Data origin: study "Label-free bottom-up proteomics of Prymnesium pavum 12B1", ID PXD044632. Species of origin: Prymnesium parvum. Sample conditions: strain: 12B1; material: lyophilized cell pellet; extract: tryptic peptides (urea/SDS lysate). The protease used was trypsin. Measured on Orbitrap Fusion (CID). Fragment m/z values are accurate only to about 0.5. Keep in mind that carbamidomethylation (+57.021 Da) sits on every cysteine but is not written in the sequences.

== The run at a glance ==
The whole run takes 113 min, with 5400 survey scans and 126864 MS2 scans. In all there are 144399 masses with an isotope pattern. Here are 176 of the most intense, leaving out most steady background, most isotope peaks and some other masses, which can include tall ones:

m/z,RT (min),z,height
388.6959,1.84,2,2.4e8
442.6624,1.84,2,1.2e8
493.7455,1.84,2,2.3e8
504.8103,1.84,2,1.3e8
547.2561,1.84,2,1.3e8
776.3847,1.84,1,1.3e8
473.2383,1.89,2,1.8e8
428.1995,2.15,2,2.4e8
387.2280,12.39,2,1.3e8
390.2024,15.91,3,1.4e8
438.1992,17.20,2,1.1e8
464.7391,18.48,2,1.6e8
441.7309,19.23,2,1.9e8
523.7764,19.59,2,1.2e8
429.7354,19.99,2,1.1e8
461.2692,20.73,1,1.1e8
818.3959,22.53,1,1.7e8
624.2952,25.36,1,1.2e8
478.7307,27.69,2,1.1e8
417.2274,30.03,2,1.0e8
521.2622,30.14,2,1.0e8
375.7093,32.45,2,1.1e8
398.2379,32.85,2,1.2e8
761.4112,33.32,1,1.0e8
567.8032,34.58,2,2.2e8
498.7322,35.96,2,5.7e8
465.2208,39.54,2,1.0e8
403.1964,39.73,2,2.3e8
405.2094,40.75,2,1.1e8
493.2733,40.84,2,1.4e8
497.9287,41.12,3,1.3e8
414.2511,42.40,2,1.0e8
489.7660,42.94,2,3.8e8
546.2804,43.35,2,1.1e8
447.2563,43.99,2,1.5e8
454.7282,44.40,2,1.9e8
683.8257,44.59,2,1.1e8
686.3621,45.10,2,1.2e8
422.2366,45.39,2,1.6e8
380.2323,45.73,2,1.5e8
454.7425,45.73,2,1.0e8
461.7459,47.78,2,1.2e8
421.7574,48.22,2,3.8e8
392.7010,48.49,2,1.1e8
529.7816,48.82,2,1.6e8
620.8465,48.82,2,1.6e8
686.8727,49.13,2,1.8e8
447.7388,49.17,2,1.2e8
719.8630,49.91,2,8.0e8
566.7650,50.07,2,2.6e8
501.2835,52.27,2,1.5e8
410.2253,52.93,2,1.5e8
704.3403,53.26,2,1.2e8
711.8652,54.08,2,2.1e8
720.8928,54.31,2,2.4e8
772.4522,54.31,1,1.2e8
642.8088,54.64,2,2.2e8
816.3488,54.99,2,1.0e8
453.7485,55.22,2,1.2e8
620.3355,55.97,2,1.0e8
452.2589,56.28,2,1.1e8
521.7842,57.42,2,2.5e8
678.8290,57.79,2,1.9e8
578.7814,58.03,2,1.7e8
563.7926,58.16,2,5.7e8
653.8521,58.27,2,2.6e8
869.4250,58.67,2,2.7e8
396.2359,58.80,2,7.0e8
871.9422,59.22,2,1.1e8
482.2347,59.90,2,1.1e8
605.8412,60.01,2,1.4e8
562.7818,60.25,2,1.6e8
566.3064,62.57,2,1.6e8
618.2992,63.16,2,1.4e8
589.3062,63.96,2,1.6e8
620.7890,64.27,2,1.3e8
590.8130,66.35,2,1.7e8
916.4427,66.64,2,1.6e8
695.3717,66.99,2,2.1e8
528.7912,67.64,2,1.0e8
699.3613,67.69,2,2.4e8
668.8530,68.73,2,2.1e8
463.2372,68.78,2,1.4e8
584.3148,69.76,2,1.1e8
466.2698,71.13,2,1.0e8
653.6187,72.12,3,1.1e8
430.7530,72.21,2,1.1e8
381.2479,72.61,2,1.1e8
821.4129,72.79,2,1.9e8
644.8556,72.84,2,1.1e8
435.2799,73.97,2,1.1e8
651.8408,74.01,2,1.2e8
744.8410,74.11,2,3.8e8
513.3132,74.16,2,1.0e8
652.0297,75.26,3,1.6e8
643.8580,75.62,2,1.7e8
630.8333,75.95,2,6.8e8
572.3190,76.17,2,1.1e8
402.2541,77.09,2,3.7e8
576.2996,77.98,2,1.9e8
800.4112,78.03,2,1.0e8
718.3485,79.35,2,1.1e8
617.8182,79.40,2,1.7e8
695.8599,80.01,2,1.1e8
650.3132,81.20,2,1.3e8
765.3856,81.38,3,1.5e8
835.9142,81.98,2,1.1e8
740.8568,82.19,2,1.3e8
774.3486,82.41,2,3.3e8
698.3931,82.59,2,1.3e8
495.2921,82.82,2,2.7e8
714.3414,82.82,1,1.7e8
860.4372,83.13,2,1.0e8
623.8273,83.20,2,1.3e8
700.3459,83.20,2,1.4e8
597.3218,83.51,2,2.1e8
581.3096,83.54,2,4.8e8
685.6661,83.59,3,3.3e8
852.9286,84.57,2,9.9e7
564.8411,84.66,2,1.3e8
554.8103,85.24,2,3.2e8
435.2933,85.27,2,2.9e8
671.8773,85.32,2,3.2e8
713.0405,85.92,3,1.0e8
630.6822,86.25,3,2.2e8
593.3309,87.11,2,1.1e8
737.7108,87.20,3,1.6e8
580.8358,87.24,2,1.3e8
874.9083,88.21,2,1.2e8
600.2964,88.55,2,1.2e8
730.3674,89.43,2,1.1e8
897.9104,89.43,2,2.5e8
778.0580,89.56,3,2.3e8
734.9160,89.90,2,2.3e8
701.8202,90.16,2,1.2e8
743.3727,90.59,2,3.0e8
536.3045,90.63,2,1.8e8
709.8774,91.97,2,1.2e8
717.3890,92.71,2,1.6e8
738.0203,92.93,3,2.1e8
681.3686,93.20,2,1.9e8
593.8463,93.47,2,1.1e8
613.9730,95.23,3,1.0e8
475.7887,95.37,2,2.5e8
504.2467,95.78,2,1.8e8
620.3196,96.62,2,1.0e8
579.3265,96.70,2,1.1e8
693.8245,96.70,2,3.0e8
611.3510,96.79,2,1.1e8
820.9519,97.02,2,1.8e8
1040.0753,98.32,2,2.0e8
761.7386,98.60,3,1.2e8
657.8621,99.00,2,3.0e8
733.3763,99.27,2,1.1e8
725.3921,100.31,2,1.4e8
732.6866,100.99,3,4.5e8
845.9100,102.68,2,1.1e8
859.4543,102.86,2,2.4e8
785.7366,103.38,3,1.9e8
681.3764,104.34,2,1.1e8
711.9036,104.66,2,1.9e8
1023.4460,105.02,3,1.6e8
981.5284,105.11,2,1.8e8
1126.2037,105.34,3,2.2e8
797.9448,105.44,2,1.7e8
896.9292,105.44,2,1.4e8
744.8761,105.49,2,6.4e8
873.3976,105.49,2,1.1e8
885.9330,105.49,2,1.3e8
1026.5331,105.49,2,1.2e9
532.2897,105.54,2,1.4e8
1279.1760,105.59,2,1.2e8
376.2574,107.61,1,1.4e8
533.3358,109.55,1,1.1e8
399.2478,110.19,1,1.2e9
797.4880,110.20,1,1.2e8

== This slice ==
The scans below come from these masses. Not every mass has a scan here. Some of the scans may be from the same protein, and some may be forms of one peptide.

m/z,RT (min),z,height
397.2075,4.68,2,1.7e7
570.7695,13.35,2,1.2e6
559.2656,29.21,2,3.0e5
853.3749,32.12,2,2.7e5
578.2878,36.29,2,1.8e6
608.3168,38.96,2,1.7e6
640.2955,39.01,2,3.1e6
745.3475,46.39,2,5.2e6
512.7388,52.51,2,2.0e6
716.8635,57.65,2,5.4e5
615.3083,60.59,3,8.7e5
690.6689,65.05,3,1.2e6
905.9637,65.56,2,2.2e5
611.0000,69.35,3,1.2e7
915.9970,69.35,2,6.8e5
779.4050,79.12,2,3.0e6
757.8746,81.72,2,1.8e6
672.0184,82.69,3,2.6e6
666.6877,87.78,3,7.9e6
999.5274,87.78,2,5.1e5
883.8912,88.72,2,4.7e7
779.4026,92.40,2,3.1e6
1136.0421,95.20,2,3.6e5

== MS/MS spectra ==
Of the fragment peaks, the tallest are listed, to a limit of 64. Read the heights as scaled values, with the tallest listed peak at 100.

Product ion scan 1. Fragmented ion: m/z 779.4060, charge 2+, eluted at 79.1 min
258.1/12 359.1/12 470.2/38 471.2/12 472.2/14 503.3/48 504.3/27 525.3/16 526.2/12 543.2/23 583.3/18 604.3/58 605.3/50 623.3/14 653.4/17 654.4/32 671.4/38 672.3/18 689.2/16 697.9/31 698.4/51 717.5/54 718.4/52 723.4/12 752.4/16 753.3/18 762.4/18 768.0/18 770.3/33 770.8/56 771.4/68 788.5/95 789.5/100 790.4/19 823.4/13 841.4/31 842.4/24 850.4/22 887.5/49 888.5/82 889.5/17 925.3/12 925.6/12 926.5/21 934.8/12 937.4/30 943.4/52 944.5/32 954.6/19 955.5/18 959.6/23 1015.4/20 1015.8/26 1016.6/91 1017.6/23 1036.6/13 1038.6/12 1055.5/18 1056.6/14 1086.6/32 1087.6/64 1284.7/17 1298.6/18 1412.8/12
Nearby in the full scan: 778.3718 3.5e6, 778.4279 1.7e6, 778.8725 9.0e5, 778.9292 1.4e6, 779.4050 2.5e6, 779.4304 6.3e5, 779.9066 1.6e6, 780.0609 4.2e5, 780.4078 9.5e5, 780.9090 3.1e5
Leading candidate: LDGGEAGAVALTDIQK, good
Annotation: 503.3 = y4, 604.3 = y5 +T, 717.5 = y6 +L, 788.5 = y7 +A, 887.5 = y8 +V, 1086.6 = y11 +AGA, 472.2 = b5, 543.2 = b6 +A, 671.4 = b8 +GA, 841.4 = b10 +VA, 954.6 = b11 +L, 1055.5 = b12 +T, 525.3 = b6-H2O, 583.3 = b7-NH3, 653.4 = b8-H2O, 752.4 = b9-H2O, 823.4 = b10-H2O, 926.5 = a11, 258.1 = a3 or y2-NH3, 672.3 = b8 13C, 1056.6 = b12 13C

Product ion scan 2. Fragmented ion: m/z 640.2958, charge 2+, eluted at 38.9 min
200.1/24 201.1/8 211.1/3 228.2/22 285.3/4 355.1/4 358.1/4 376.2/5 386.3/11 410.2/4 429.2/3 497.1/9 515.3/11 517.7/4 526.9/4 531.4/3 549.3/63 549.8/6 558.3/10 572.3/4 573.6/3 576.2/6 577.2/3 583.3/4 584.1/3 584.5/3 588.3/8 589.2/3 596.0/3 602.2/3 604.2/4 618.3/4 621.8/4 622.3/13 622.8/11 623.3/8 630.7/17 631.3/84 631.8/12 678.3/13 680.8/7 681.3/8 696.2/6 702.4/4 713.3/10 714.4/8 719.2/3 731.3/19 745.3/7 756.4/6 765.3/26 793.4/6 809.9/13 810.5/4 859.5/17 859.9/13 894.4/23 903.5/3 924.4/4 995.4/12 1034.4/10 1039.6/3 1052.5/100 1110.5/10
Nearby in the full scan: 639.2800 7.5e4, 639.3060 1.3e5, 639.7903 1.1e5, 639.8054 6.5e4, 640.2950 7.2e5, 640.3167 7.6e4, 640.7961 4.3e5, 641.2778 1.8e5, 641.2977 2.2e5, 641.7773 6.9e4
Leading candidate: NIGTESEPNYR, firm
Annotation: 549.3 = y4, 678.3 = y5 +E, 765.3 = y6 +S, 894.4 = y7 +E, 995.4 = y8 +T, 1052.5 = y9 +G, 526.9 = y9²⁺, 583.3 = y10²⁺ +I, 228.2 = b2 +NI, 285.3 = b3 +G, 386.3 = b4 +T, 515.3 = b5 +E, 602.2 = b6 +S, 731.3 = b7 +E, 1034.4 = y9-H2O, 211.1 = b2-NH3, 497.1 = b5-H2O, 713.3 = b7-H2O, 810.5 = b8-H2O, 924.4 = b9-H2O, 200.1 = a2, 631.3 = precursor-H2O²⁺

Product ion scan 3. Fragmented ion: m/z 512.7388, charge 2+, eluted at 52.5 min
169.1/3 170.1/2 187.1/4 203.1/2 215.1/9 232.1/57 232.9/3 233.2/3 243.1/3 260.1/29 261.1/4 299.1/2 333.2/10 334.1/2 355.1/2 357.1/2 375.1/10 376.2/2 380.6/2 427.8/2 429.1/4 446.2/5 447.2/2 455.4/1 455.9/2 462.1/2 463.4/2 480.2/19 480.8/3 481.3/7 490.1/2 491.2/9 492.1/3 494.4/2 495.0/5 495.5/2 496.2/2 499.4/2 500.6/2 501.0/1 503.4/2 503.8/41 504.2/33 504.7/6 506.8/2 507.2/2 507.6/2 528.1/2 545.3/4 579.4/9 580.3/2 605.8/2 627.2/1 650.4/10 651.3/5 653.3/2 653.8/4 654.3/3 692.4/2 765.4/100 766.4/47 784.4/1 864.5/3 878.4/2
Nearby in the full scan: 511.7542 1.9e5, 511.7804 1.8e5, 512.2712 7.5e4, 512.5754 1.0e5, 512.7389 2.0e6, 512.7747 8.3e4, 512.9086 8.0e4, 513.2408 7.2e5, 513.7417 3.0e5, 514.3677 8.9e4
Leading candidate: CVDAVFGEK, firm
Annotation: 333.2 = y3 +GEK, 480.2 = y4 +F, 579.4 = y5 +V, 650.4 = y6 +A, 765.4 = y7 +D, 864.5 = y8 +V, 260.1 = b2 +CV, 375.1 = b3 +D, 446.2 = b4 +A, 545.3 = b5 +V, 692.4 = b6 +F, 878.4 = b8 +GE, 232.1 = a2, 503.8 = precursor-H2O²⁺, 376.2 = b3 13C, 447.2 = b4 13C, 580.3 = y5 13C, 651.3 = y6 13C, 766.4 = y7 13C

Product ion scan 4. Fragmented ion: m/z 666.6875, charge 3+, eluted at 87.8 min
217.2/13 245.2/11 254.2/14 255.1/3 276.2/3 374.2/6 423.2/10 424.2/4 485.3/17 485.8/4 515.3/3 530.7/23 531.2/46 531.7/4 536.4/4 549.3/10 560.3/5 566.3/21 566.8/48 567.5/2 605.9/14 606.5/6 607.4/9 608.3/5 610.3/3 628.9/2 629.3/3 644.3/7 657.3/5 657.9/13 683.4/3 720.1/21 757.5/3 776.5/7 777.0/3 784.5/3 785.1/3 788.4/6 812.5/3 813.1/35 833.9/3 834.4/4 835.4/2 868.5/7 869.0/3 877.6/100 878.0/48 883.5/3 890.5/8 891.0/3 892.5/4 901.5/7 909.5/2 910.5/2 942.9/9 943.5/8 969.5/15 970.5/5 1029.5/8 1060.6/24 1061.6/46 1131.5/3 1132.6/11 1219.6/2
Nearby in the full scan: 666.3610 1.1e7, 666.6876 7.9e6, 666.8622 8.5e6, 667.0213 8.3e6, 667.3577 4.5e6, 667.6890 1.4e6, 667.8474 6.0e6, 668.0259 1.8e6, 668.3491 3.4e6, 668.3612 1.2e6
Leading candidate: LMEGELDLKPDLGVNVQK, firm
Annotation: 644.3 = y6, 757.5 = y7 +L, 969.5 = y9 +PD, 485.3 = y9²⁺, 549.3 = y10²⁺ +K, 605.9 = y11²⁺ +L, 720.1 = y13²⁺ +LD, 784.5 = y14²⁺ +E, 877.6 = y16²⁺ +EG, 942.9 = y17²⁺ +M, 245.2 = b2 +LM, 560.3 = b5 +EGE, 788.4 = b7 +LD, 901.5 = b8 +L, 1029.5 = b9 +K, 515.3 = b9²⁺, 883.5 = b8-H2O, 217.2 = a2, 813.1 = y15²⁺ or b15²⁺, 970.5 = y9 13C

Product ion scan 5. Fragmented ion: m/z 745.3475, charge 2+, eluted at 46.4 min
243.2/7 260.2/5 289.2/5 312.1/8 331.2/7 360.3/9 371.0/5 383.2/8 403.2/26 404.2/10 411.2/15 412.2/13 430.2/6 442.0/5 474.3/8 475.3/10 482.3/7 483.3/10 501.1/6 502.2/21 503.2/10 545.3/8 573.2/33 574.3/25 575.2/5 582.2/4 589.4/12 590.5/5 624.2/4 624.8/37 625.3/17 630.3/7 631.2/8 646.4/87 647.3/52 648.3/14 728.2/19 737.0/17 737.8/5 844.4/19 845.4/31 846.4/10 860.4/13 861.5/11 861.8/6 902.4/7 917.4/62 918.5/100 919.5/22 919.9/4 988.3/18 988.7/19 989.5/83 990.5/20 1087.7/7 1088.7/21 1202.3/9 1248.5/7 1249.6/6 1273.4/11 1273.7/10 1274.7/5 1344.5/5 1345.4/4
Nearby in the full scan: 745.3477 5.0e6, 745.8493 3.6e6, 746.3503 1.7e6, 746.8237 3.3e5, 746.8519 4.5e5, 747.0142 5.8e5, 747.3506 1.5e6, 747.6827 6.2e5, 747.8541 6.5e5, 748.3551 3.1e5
Leading candidate: LECVAGDVGNDAAAK, firm
Annotation: 289.2 = y3 +AAK, 360.3 = y4 +A, 475.3 = y5 +D, 589.4 = y6 +N, 646.4 = y7 +G, 860.4 = y9 +DV, 917.4 = y10 +G, 988.7 = y11 +A, 1087.7 = y12 +V, 624.8 = y13²⁺ +C, 243.2 = b2 +LE, 403.2 = b3 +C, 502.2 = b4 +V, 573.2 = b5 +A, 630.3 = b6 +G, 844.4 = b8 +DV, 474.3 = a4, 545.3 = a5, 404.2 = b3 13C, 503.2 = b4 13C, 590.5 = y6 13C

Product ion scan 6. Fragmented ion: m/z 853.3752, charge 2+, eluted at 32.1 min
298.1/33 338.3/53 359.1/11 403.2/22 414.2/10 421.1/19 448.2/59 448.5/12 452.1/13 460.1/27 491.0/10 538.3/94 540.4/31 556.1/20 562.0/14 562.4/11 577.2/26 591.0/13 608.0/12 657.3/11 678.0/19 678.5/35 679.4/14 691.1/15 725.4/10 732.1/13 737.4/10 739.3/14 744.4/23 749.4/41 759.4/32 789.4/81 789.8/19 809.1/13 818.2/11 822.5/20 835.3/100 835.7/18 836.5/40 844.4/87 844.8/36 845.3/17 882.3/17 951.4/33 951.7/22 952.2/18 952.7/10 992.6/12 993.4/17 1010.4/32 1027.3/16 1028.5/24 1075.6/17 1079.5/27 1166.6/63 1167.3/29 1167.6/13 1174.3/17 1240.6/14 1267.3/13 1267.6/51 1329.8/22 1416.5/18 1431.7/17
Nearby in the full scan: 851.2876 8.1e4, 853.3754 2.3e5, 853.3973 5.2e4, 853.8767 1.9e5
Leading candidate: STSYTSQTTATEASDR, firm
Annotation: 448.2 = y4, 577.2 = y5 +E, 678.5 = y6 +T, 749.4 = y7 +A, 951.4 = y9 +TT, 1079.5 = y10 +Q, 1166.6 = y11 +S, 1267.6 = y12 +T, 759.4 = y14²⁺ +SY, 1028.5 = b10, 1329.8 = b13 +TEA, 1416.5 = b14 +S, 421.1 = b4-H2O, 737.4 = b7-H2O, 1010.4 = b10-H2O, 1240.6 = b12-H2O, 540.4 = b5 or y10²⁺, 844.4 = precursor-H2O²⁺, 679.4 = y6 13C

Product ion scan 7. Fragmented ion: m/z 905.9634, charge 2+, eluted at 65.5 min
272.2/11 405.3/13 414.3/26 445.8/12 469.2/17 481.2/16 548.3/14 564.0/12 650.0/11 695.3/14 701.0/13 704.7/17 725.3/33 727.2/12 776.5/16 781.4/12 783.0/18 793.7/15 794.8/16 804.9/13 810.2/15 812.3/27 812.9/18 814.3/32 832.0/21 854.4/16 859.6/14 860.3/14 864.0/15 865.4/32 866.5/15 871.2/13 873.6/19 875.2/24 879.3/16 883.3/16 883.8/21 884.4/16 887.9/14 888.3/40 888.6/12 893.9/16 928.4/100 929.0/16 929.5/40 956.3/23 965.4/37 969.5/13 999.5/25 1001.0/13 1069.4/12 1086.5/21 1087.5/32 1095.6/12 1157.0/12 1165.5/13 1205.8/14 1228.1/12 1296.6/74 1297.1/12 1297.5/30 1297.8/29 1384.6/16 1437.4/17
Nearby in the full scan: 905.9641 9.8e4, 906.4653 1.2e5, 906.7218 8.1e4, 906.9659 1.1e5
Leading candidate: LAVGSSPLSAPSGSGEPAAR, good
Annotation: 414.3 = y4, 928.4 = y10, 999.5 = y11 +A, 1086.5 = y12 +S, 1296.6 = y14 +PL, 725.3 = b8, 812.3 = b9 +S, 883.3 = b10 +A, 1069.4 = y12-NH3, 865.4 = b10-H2O, 814.3 = y18²⁺ or y9-NH3, 866.5 = b10-H2O 13C

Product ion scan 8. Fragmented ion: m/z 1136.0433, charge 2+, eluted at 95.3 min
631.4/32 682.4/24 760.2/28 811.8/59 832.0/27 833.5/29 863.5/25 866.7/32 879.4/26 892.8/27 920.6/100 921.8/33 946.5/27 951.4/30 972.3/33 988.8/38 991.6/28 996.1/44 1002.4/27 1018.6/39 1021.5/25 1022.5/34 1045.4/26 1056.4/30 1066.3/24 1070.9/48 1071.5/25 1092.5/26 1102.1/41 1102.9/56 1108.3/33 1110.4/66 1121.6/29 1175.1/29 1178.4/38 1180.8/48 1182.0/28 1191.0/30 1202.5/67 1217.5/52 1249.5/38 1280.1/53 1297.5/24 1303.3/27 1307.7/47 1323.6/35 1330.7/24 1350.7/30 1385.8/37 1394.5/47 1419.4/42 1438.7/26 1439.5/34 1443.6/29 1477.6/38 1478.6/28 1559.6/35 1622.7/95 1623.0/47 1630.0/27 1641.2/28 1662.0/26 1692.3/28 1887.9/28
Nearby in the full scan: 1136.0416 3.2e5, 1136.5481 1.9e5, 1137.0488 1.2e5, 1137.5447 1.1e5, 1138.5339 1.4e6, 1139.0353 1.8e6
Leading candidate: FLTTGEPMSEGGLM[+15.9949]GTLVDTAK, good
Annotation: 951.4 = y9, 1121.6 = y11 +GL, 1178.4 = y12 +G, 1307.7 = y13 +E, 1394.5 = y14 +S, 1622.7 = y16 +PM, 811.8 = y16²⁺, 631.4 = b6-H2O, 946.5 = b9-H2O or y19-H2O²⁺

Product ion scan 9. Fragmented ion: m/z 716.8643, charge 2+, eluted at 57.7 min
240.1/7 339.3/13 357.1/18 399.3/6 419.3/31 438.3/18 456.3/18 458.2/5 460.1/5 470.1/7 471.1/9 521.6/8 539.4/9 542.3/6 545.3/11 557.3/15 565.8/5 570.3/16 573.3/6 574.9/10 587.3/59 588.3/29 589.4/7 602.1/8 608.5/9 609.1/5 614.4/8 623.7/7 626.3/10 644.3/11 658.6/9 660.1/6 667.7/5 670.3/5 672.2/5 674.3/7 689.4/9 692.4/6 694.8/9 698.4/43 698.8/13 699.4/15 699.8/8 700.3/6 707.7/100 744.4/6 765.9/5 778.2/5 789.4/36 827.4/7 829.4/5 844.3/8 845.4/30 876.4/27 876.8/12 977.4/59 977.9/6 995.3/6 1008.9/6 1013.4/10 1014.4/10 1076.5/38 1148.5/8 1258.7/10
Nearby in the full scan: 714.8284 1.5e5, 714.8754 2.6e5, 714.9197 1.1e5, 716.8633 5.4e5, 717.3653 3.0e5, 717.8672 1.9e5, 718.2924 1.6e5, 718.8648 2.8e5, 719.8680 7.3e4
Leading candidate: AVSVVTSDEEQLR, firm
Annotation: 545.3 = y4, 674.3 = y5 +E, 789.4 = y6 +D, 876.4 = y7 +S, 977.4 = y8 +T, 1076.5 = y9 +V, 357.1 = b4, 456.3 = b5 +V, 557.3 = b6 +T, 644.3 = b7 +S, 1258.7 = b12, 399.3 = y3-NH3, 240.1 = b3-H2O, 339.3 = b4-H2O, 438.3 = b5-H2O, 539.4 = b6-H2O, 626.3 = b7-H2O, 707.7 = precursor-H2O²⁺

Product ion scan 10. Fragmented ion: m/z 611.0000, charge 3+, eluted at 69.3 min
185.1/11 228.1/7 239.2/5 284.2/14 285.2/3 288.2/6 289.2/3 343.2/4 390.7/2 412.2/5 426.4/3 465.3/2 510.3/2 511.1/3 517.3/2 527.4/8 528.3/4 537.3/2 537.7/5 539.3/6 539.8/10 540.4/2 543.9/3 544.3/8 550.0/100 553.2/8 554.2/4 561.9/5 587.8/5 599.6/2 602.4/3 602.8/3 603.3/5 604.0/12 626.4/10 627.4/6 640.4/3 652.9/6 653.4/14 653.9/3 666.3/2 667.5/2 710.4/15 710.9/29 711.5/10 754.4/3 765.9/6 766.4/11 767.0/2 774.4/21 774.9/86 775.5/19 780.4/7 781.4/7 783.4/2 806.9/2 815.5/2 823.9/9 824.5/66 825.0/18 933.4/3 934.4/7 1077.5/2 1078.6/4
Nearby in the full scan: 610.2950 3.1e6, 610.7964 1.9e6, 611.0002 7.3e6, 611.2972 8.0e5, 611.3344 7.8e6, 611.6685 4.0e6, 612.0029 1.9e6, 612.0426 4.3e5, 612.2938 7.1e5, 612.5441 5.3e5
Leading candidate: ALVQDVKPTVNINYEK, firm
Annotation: 553.2 = y4, 666.3 = y5 +I, 780.4 = y6 +N, 1077.5 = y9 +PTV, 539.3 = y9²⁺, 603.3 = y10²⁺ +K, 652.9 = y11²⁺ +V, 710.4 = y12²⁺ +D, 774.4 = y13²⁺ +Q, 823.9 = y14²⁺ +V, 550.0 = y14³⁺, 185.1 = b2 +AL, 284.2 = b3 +V, 412.2 = b4 +Q, 527.4 = b5 +D, 626.4 = b6 +V, 754.4 = b7 +K, 426.4 = b8²⁺ +P, 510.3 = b5-NH3, 528.3 = b5 13C, 554.2 = y4 13C

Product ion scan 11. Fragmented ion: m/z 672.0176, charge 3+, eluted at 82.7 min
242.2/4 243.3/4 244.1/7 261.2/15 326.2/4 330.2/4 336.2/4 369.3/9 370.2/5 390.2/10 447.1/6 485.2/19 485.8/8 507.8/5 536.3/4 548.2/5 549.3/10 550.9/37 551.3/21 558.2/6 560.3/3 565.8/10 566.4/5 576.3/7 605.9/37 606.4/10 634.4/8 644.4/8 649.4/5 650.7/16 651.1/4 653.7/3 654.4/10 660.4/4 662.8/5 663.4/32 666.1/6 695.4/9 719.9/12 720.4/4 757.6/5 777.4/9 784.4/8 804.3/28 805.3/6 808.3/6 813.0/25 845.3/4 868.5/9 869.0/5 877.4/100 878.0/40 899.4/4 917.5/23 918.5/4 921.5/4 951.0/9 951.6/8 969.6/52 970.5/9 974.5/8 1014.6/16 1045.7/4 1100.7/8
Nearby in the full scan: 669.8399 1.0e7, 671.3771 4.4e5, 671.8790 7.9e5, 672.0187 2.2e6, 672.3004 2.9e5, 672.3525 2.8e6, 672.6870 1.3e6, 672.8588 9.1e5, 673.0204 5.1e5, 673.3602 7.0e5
Against scan 4, the neutral mass is about 15.99 Da heavier. Recurring here: scan 4's y6, y9, y9²⁺, y10²⁺, y11²⁺, y13²⁺, y14²⁺ and y16²⁺. Shifted by that mass: scan 4's b2 to 261.2, b5 to 576.3, b7 to 804.3, b8 to 917.5, b9 to 1045.7.
Leading candidate: LM[+15.9949]EGELDLKPDLGVNVQK, firm
Annotation: 644.4 = y6, 969.6 = y9 +PDL, 485.2 = y9²⁺, 549.3 = y10²⁺ +K, 605.9 = y11²⁺ +L, 663.4 = y12²⁺ +D, 719.9 = y13²⁺ +L, 784.4 = y14²⁺ +E, 813.0 = y15²⁺ +G, 877.4 = y16²⁺ +E, 951.0 = y17²⁺ +M[+15.9949], 261.2 = b2 +LM[+15.9949], 390.2 = b3 +E, 447.1 = b4 +G, 576.3 = b5 +E, 804.3 = b7 +LD, 917.5 = b8 +L, 1045.7 = b9 +K, 654.4 = y12-H2O²⁺, 868.5 = y16-H2O²⁺, 558.2 = b5-H2O, 899.4 = b8-H2O, 805.3 = b7 13C, 918.5 = b8 13C, 970.5 = y9 13C

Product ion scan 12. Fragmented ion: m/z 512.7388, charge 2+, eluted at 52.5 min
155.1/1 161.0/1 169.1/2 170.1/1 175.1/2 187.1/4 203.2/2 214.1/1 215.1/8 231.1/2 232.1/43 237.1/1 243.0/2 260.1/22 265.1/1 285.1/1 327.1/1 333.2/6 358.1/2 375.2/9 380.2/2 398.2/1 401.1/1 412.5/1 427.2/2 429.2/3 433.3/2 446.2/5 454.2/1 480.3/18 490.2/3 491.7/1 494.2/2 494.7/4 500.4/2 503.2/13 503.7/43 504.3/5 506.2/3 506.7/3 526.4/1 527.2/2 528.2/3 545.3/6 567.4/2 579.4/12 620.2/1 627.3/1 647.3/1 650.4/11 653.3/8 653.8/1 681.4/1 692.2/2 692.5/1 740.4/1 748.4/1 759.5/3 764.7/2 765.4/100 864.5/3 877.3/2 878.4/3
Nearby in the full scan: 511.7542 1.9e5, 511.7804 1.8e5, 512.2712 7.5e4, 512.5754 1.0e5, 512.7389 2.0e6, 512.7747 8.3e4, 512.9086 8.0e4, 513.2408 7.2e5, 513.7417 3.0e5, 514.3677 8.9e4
Same precursor as scan 3 and at about the same time. Recurring here: scan 3's b5, b8, y3, y4, y5, y6, y7 and y8.
Leading candidate: CVDAVFGEK, firm
Annotation: 333.2 = y3 +GEK, 480.3 = y4 +F, 579.4 = y5 +V, 650.4 = y6 +A, 765.4 = y7 +D, 864.5 = y8 +V, 260.1 = b2 +CV, 375.2 = b3 +D, 446.2 = b4 +A, 545.3 = b5 +V, 878.4 = b8 +FGE, 528.2 = b5-NH3, 232.1 = a2, 503.7 = precursor-H2O²⁺

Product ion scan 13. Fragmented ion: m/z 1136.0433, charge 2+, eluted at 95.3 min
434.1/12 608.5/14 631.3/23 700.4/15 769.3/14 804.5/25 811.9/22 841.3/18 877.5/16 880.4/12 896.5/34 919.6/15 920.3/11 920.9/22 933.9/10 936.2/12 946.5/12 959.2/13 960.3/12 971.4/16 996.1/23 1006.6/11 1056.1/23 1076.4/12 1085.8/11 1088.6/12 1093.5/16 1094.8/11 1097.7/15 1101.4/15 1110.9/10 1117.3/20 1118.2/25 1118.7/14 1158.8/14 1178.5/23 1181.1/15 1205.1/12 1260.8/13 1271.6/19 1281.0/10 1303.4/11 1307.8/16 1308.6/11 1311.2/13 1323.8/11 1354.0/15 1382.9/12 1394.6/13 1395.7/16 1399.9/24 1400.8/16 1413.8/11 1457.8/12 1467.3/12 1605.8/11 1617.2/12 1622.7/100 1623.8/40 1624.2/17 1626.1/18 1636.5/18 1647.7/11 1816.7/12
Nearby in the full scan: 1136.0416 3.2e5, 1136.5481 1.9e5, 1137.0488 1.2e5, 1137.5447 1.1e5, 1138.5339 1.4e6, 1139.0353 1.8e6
Same precursor as scan 8 and at about the same time. Shared peaks include that scan's y12, y13, y14, y16 and y16²⁺.
Leading candidate: FLTTGEPMSEGGLM[+15.9949]GTLVDTAK, good
Annotation: 434.1 = y4, 804.5 = y8, 1178.5 = y12, 1307.8 = y13 +E, 1394.6 = y14 +S, 1622.7 = y16 +PM, 811.9 = y16²⁺, 877.5 = b8, 1093.5 = b10 +SE, 1605.8 = y16-NH3, 631.3 = b6-H2O, 946.5 = b9-H2O, 1623.8 = y16 13C

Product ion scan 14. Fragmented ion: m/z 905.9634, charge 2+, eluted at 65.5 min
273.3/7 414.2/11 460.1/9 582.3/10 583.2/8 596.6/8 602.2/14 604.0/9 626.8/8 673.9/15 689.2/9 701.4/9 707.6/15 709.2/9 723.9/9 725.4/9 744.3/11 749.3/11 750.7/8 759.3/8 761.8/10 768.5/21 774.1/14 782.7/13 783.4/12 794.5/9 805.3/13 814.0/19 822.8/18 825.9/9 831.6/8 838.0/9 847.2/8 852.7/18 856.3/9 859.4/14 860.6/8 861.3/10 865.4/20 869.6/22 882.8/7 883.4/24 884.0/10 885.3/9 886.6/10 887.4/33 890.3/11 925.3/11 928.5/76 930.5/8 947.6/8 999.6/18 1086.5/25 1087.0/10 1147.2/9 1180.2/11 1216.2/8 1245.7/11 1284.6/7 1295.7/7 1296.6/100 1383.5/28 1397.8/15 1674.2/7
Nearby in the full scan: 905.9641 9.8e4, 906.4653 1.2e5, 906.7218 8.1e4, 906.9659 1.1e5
The same precursor as scan 7 and at about the same time. The peaks in common include scan 7's b8, b10, y4, y10, y11, y12 and y14.
Leading candidate: LAVGSSPLSAPSGSGEPAAR, good
Annotation: 414.2 = y4, 744.3 = y8, 831.6 = y9 +S, 928.5 = y10 +P, 999.6 = y11 +A, 1086.5 = y12 +S, 1296.6 = y14 +PL, 1383.5 = y15 +S, 814.0 = y18²⁺ +VGS, 725.4 = b8, 883.4 = b10 +SA, 1397.8 = b16, 582.3 = y6-H2O, 707.6 = b8-H2O, 794.5 = b9-H2O, 865.4 = b10-H2O

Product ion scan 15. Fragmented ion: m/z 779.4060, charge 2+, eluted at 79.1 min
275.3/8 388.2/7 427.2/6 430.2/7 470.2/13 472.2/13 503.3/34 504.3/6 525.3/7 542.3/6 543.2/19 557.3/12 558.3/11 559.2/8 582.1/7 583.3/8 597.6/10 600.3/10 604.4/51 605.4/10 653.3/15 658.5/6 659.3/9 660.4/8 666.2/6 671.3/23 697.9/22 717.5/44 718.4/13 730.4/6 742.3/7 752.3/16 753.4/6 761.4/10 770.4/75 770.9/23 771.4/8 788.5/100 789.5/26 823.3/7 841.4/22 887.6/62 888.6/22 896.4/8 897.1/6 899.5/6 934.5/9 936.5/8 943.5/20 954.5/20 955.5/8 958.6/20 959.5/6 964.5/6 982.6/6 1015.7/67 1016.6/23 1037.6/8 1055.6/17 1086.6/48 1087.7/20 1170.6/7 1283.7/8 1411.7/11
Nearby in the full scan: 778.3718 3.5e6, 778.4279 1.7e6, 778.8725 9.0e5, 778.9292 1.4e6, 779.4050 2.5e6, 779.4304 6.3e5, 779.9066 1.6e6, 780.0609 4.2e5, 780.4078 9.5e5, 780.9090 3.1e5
The same precursor as scan 1 and at about the same time. The peaks in common include scan 1's b11, b12, y4, y5, y6, y7, y8 and y11.
Leading candidate: LDGGEAGAVALTDIQK, firm
Annotation: 275.3 = y2 +QK, 388.2 = y3 +I, 503.3 = y4 +D, 604.4 = y5 +T, 717.5 = y6 +L, 788.5 = y7 +A, 887.6 = y8 +V, 958.6 = y9 +A, 1015.7 = y10 +G, 1086.6 = y11 +A, 472.2 = b5, 543.2 = b6 +A, 600.3 = b7 +G, 671.3 = b8 +A, 841.4 = b10 +VA, 954.5 = b11 +L, 1055.6 = b12 +T, 1170.6 = b13 +D, 1283.7 = b14 +I, 1411.7 = b15 +Q, 525.3 = b6-H2O, 582.1 = b7-H2O, 583.3 = b7-NH3, 653.3 = b8-H2O, 752.3 = b9-H2O, 823.3 = b10-H2O, 936.5 = b11-H2O, 1037.6 = b12-H2O, 742.3 = a9, 504.3 = y4 13C, 605.4 = y5 13C, 718.4 = y6 13C, 789.5 = y7 13C, 888.6 = y8 13C, 955.5 = b11 13C, 959.5 = y9 13C, 1016.6 = y10 13C, 1087.7 = y11 13C

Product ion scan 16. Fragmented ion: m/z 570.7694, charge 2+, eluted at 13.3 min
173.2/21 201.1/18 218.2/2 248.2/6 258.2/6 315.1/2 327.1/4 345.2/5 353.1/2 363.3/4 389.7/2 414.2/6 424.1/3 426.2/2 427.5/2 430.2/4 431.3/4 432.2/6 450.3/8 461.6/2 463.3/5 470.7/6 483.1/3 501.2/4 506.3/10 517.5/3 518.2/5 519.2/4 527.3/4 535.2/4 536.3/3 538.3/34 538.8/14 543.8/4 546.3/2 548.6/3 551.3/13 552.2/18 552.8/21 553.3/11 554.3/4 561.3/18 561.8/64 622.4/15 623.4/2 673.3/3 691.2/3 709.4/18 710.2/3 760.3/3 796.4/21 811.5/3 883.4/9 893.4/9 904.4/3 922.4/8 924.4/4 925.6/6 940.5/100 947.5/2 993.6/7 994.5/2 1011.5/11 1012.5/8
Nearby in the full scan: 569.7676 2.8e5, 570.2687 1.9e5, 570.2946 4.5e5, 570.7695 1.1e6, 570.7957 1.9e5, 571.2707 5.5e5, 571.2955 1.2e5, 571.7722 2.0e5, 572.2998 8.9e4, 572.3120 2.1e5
Leading candidate: SLGSSSATSDTK, firm
Annotation: 248.2 = y2 +TK, 363.3 = y3 +D, 450.3 = y4 +S, 551.3 = y5 +T, 622.4 = y6 +A, 709.4 = y7 +S, 796.4 = y8 +S, 883.4 = y9 +S, 940.5 = y10 +G, 527.3 = y11²⁺ +L, 201.1 = b2 +SL, 258.2 = b3 +G, 893.4 = b10, 994.5 = b11 +T, 922.4 = y10-H2O, 327.1 = b4-H2O, 414.2 = b5-H2O, 501.2 = b6-H2O, 673.3 = b8-H2O, 173.2 = a2, 561.8 = precursor-H2O²⁺, 623.4 = y6 13C, 710.2 = y7 13C

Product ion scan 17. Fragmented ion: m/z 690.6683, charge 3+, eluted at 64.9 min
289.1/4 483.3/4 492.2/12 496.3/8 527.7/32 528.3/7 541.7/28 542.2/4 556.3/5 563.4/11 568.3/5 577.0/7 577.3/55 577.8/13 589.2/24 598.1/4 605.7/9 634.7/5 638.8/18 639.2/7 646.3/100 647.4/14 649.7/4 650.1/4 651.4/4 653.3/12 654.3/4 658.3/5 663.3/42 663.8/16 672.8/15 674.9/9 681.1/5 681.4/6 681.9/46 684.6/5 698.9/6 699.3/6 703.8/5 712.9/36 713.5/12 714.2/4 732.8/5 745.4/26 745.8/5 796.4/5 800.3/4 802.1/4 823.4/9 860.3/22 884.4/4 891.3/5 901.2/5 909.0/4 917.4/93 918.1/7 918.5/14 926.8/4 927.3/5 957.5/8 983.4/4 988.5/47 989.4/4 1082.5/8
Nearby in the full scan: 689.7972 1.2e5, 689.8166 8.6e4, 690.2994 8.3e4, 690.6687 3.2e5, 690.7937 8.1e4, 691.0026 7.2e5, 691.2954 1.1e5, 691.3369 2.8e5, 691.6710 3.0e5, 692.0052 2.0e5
Relative to scan 5, this peptide measures about 580.30 Da heavier. Shared peaks include that scan's y3, y6, y7, y9, y10 and y11. Moved by the same mass: scan 5's b3 to 983.4 (b9 here), b4 to 1082.5 (b10 here).
Leading candidate: VGPGNRLECVAGDVGNDAAAK, firm
Annotation: 289.1 = y3 +AAK, 589.2 = y6 +NDA, 646.3 = y7 +G, 745.4 = y8 +V, 860.3 = y9 +D, 917.4 = y10 +G, 988.5 = y11 +A, 909.0 = y18²⁺, 957.5 = y19²⁺ +P, 638.8 = y19³⁺, 983.4 = b9, 492.2 = b9²⁺, 1082.5 = b10 +V, 541.7 = b10²⁺, 577.3 = b11²⁺ +A, 605.7 = b12²⁺ +G, 663.3 = b13²⁺ +D, 712.9 = b14²⁺ +V, 563.4 = b6-H2O, 823.4 = b8 or y16²⁺, 647.4 = y7 13C, 989.4 = y11 13C

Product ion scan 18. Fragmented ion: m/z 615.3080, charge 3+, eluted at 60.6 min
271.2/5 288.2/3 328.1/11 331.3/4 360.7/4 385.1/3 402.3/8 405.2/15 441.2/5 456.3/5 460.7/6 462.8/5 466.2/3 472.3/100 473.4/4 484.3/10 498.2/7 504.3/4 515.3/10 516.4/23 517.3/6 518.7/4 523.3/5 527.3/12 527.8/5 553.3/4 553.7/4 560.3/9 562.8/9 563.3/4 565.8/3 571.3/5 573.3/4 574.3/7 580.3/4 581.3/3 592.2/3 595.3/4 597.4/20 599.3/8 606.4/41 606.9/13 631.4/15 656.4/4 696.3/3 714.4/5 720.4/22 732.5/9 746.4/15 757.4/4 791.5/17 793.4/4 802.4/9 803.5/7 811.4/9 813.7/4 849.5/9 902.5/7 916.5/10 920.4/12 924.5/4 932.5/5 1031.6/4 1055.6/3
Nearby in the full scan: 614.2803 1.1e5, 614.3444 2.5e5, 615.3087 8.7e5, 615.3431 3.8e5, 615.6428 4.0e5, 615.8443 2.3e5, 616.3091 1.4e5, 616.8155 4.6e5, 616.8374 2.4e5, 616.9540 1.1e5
Leading candidate: EKPEANAAIEACSAALAK, firm
Annotation: 331.3 = y3 +LAK, 402.3 = y4 +A, 560.3 = y6 +SA, 720.4 = y7 +C, 360.7 = y7²⁺, 791.5 = y8 +A, 920.4 = y9 +E, 484.3 = b4, 811.4 = b8, 924.5 = b9 +I, 462.8 = b9²⁺, 562.8 = b11²⁺ +EA, 757.4 = b15²⁺, 902.5 = y9-H2O, 466.2 = b4-H2O, 793.4 = b8-H2O, 527.3 = b10²⁺ or a5

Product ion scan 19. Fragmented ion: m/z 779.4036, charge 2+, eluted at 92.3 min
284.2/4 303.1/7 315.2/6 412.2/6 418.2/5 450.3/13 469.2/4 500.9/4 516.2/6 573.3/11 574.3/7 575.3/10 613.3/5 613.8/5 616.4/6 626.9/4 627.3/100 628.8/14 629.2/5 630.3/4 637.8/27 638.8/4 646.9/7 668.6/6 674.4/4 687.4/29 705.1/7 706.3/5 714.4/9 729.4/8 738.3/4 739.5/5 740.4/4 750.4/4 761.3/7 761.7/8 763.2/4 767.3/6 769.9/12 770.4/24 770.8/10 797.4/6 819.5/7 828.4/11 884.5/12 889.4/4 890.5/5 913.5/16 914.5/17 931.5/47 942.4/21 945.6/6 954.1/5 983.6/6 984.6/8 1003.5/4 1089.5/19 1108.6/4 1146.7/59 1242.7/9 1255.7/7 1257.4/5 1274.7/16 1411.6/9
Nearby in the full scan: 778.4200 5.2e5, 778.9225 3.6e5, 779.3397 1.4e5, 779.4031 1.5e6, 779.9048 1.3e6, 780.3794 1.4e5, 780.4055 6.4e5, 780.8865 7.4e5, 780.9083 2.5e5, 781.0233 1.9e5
Leading candidate: LAVQGFNNTYFGVK, firm
Annotation: 303.1 = y3 +GVK, 450.3 = y4 +F, 613.3 = y5 +Y, 714.4 = y6 +T, 828.4 = y7 +N, 942.4 = y8 +N, 1089.5 = y9 +F, 1146.7 = y10 +G, 1274.7 = y11 +Q, 637.8 = y11²⁺, 687.4 = y12²⁺ +V, 284.2 = b3 +LAV, 412.2 = b4 +Q, 469.2 = b5 +G, 616.4 = b6 +F, 945.6 = b9 +NNT, 1108.6 = b10 +Y, 1255.7 = b11 +F, 1411.6 = b13 +GV, 770.4 = precursor-H2O²⁺

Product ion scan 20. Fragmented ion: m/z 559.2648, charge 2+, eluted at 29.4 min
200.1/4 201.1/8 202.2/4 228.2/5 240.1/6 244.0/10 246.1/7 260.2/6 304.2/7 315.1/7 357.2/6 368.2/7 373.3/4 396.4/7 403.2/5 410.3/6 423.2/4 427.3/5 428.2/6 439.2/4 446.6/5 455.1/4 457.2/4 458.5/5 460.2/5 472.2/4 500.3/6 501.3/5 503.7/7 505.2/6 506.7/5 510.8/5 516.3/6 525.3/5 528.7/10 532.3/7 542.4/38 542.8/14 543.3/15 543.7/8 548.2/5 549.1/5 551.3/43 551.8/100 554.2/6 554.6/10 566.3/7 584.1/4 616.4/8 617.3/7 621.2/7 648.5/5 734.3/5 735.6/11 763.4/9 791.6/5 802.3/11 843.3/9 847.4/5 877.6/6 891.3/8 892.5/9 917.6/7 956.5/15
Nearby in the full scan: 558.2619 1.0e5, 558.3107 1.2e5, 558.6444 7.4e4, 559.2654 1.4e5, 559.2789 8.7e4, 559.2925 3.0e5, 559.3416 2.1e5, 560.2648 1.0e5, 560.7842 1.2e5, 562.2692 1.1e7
Leading candidate: no confident match

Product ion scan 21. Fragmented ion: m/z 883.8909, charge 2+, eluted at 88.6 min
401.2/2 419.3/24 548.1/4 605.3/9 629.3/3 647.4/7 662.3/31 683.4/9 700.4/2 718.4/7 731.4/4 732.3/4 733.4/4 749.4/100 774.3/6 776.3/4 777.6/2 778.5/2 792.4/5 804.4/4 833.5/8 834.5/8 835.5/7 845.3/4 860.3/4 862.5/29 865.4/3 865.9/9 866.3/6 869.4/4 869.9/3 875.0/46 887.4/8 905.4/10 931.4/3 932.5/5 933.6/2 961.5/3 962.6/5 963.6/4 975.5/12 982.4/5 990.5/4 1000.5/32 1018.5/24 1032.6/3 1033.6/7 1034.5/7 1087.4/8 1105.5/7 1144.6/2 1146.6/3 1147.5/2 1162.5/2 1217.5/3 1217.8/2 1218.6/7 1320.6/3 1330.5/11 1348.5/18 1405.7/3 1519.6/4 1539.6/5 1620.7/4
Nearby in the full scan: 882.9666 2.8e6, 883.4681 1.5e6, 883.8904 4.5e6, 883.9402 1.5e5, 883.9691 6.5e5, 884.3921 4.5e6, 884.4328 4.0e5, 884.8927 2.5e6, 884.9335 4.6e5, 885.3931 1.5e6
Leading candidate: VEM[+15.9949]LEDEVGDVMQEK, speculative
Annotation: 749.4 = y6, 905.4 = y8 +VG, 862.5 = b7, 961.5 = b8 +V, 1018.5 = b9 +G, 1620.7 = b14, 731.4 = y6-H2O, 732.3 = y6-NH3, 887.4 = y8-H2O, 1000.5 = b9-H2O, 990.5 = a9, 1105.5 = a10, 875.0 = precursor-H2O²⁺

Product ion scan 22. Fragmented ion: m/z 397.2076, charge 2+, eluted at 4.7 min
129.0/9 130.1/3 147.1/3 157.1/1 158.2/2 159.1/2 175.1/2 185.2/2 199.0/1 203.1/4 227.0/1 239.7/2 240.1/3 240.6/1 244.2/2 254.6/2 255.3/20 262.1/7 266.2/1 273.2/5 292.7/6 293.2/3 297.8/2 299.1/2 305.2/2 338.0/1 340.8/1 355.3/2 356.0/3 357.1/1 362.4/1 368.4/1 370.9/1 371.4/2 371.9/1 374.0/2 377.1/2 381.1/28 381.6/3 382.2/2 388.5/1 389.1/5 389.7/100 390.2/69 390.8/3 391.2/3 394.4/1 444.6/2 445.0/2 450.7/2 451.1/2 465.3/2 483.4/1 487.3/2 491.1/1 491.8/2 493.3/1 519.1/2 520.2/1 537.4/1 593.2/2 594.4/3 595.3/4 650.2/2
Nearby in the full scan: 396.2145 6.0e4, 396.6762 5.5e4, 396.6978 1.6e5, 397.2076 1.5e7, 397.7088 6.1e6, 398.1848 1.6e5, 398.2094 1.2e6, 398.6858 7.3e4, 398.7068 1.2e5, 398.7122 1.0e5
Leading candidate: none found

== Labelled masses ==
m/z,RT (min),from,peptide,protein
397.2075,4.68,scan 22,unassigned,-
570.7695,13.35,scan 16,SLGSSSATSDTK,Cytochrome b561 domain-containing protein (A0AB34K2Y7)
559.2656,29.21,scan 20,unassigned,-
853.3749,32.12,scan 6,STSYTSQTTATEASDR,C2 NT-type domain-containing protein (A0AB34K8I7)
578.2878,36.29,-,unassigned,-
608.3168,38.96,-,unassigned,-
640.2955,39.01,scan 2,NIGTESEPNYR,Cytochrome b561 domain-containing protein (A0AB34K2Y7)
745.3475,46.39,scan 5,LECVAGDVGNDAAAK,Uncharacterized protein (A0AB34K4N4)
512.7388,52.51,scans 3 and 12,CVDAVFGEK,Uncharacterized protein (A0AB34K4N4)
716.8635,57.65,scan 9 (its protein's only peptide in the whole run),AVSVVTSDEEQLR,RNA helicase (A0AB34JC04) (rests on one peptide)
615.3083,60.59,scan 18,EKPEANAAIEACSAALAK,Uncharacterized protein (A0AB34K4N4)
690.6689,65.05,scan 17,VGPGNRLECVAGDVGNDAAAK,Uncharacterized protein (A0AB34K4N4)
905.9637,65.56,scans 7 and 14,LAVGSSPLSAPSGSGEPAAR,C2 NT-type domain-containing protein (A0AB34K8I7)
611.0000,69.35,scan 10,ALVQDVKPTVNINYEK,Uncharacterized protein (A0AB34K4N4)
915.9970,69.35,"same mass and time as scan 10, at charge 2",ALVQDVKPTVNINYEK,Uncharacterized protein (A0AB34K4N4)
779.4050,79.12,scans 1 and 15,LDGGEAGAVALTDIQK,Cytochrome b561 domain-containing protein (A0AB34K2Y7)
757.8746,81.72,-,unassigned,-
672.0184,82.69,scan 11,LM[+15.9949]EGELDLKPDLGVNVQK,Uncharacterized protein (A0AB34K4N4)
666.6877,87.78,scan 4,LMEGELDLKPDLGVNVQK,Uncharacterized protein (A0AB34K4N4)
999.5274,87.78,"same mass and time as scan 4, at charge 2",LMEGELDLKPDLGVNVQK,Uncharacterized protein (A0AB34K4N4)
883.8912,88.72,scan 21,VEM[+15.9949]LEDEVGDVMQEK (only a guess),"C2 NT-type domain-containing protein (A0AB34K8I7), if the peptide is right"
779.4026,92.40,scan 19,LAVQGFNNTYFGVK,Uncharacterized protein (A0AB34K4N4)
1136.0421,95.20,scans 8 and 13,FLTTGEPMSEGGLM[+15.9949]GTLVDTAK,Uncharacterized protein (A0AB34K4N4)

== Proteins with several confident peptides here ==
- Scans 1, 2, 15 and 16: 3 peptides of Cytochrome b561 domain-containing protein (AB1Y20_010067, A0AB34K2Y7). These scans cover residues 133-143, 732-747 and 930-941 of its 950 residues.
- Scans 3, 4, 5, 8, 10, 11, 12, 13, 17, 18 and 19: 8 peptides of Uncharacterized protein (AB1Y20_000018, A0AB34K4N4). These scans cover residues 125-142, 157-177, 185-198, 223-256 and 268-298 of its 388 residues.
- Scans 6, 7 and 14: 2 peptides of C2 NT-type domain-containing protein (AB1Y20_000130, A0AB34K8I7). These scans cover residues 236-255 and 380-395 of its 721 residues. Scan 21 may belong here too.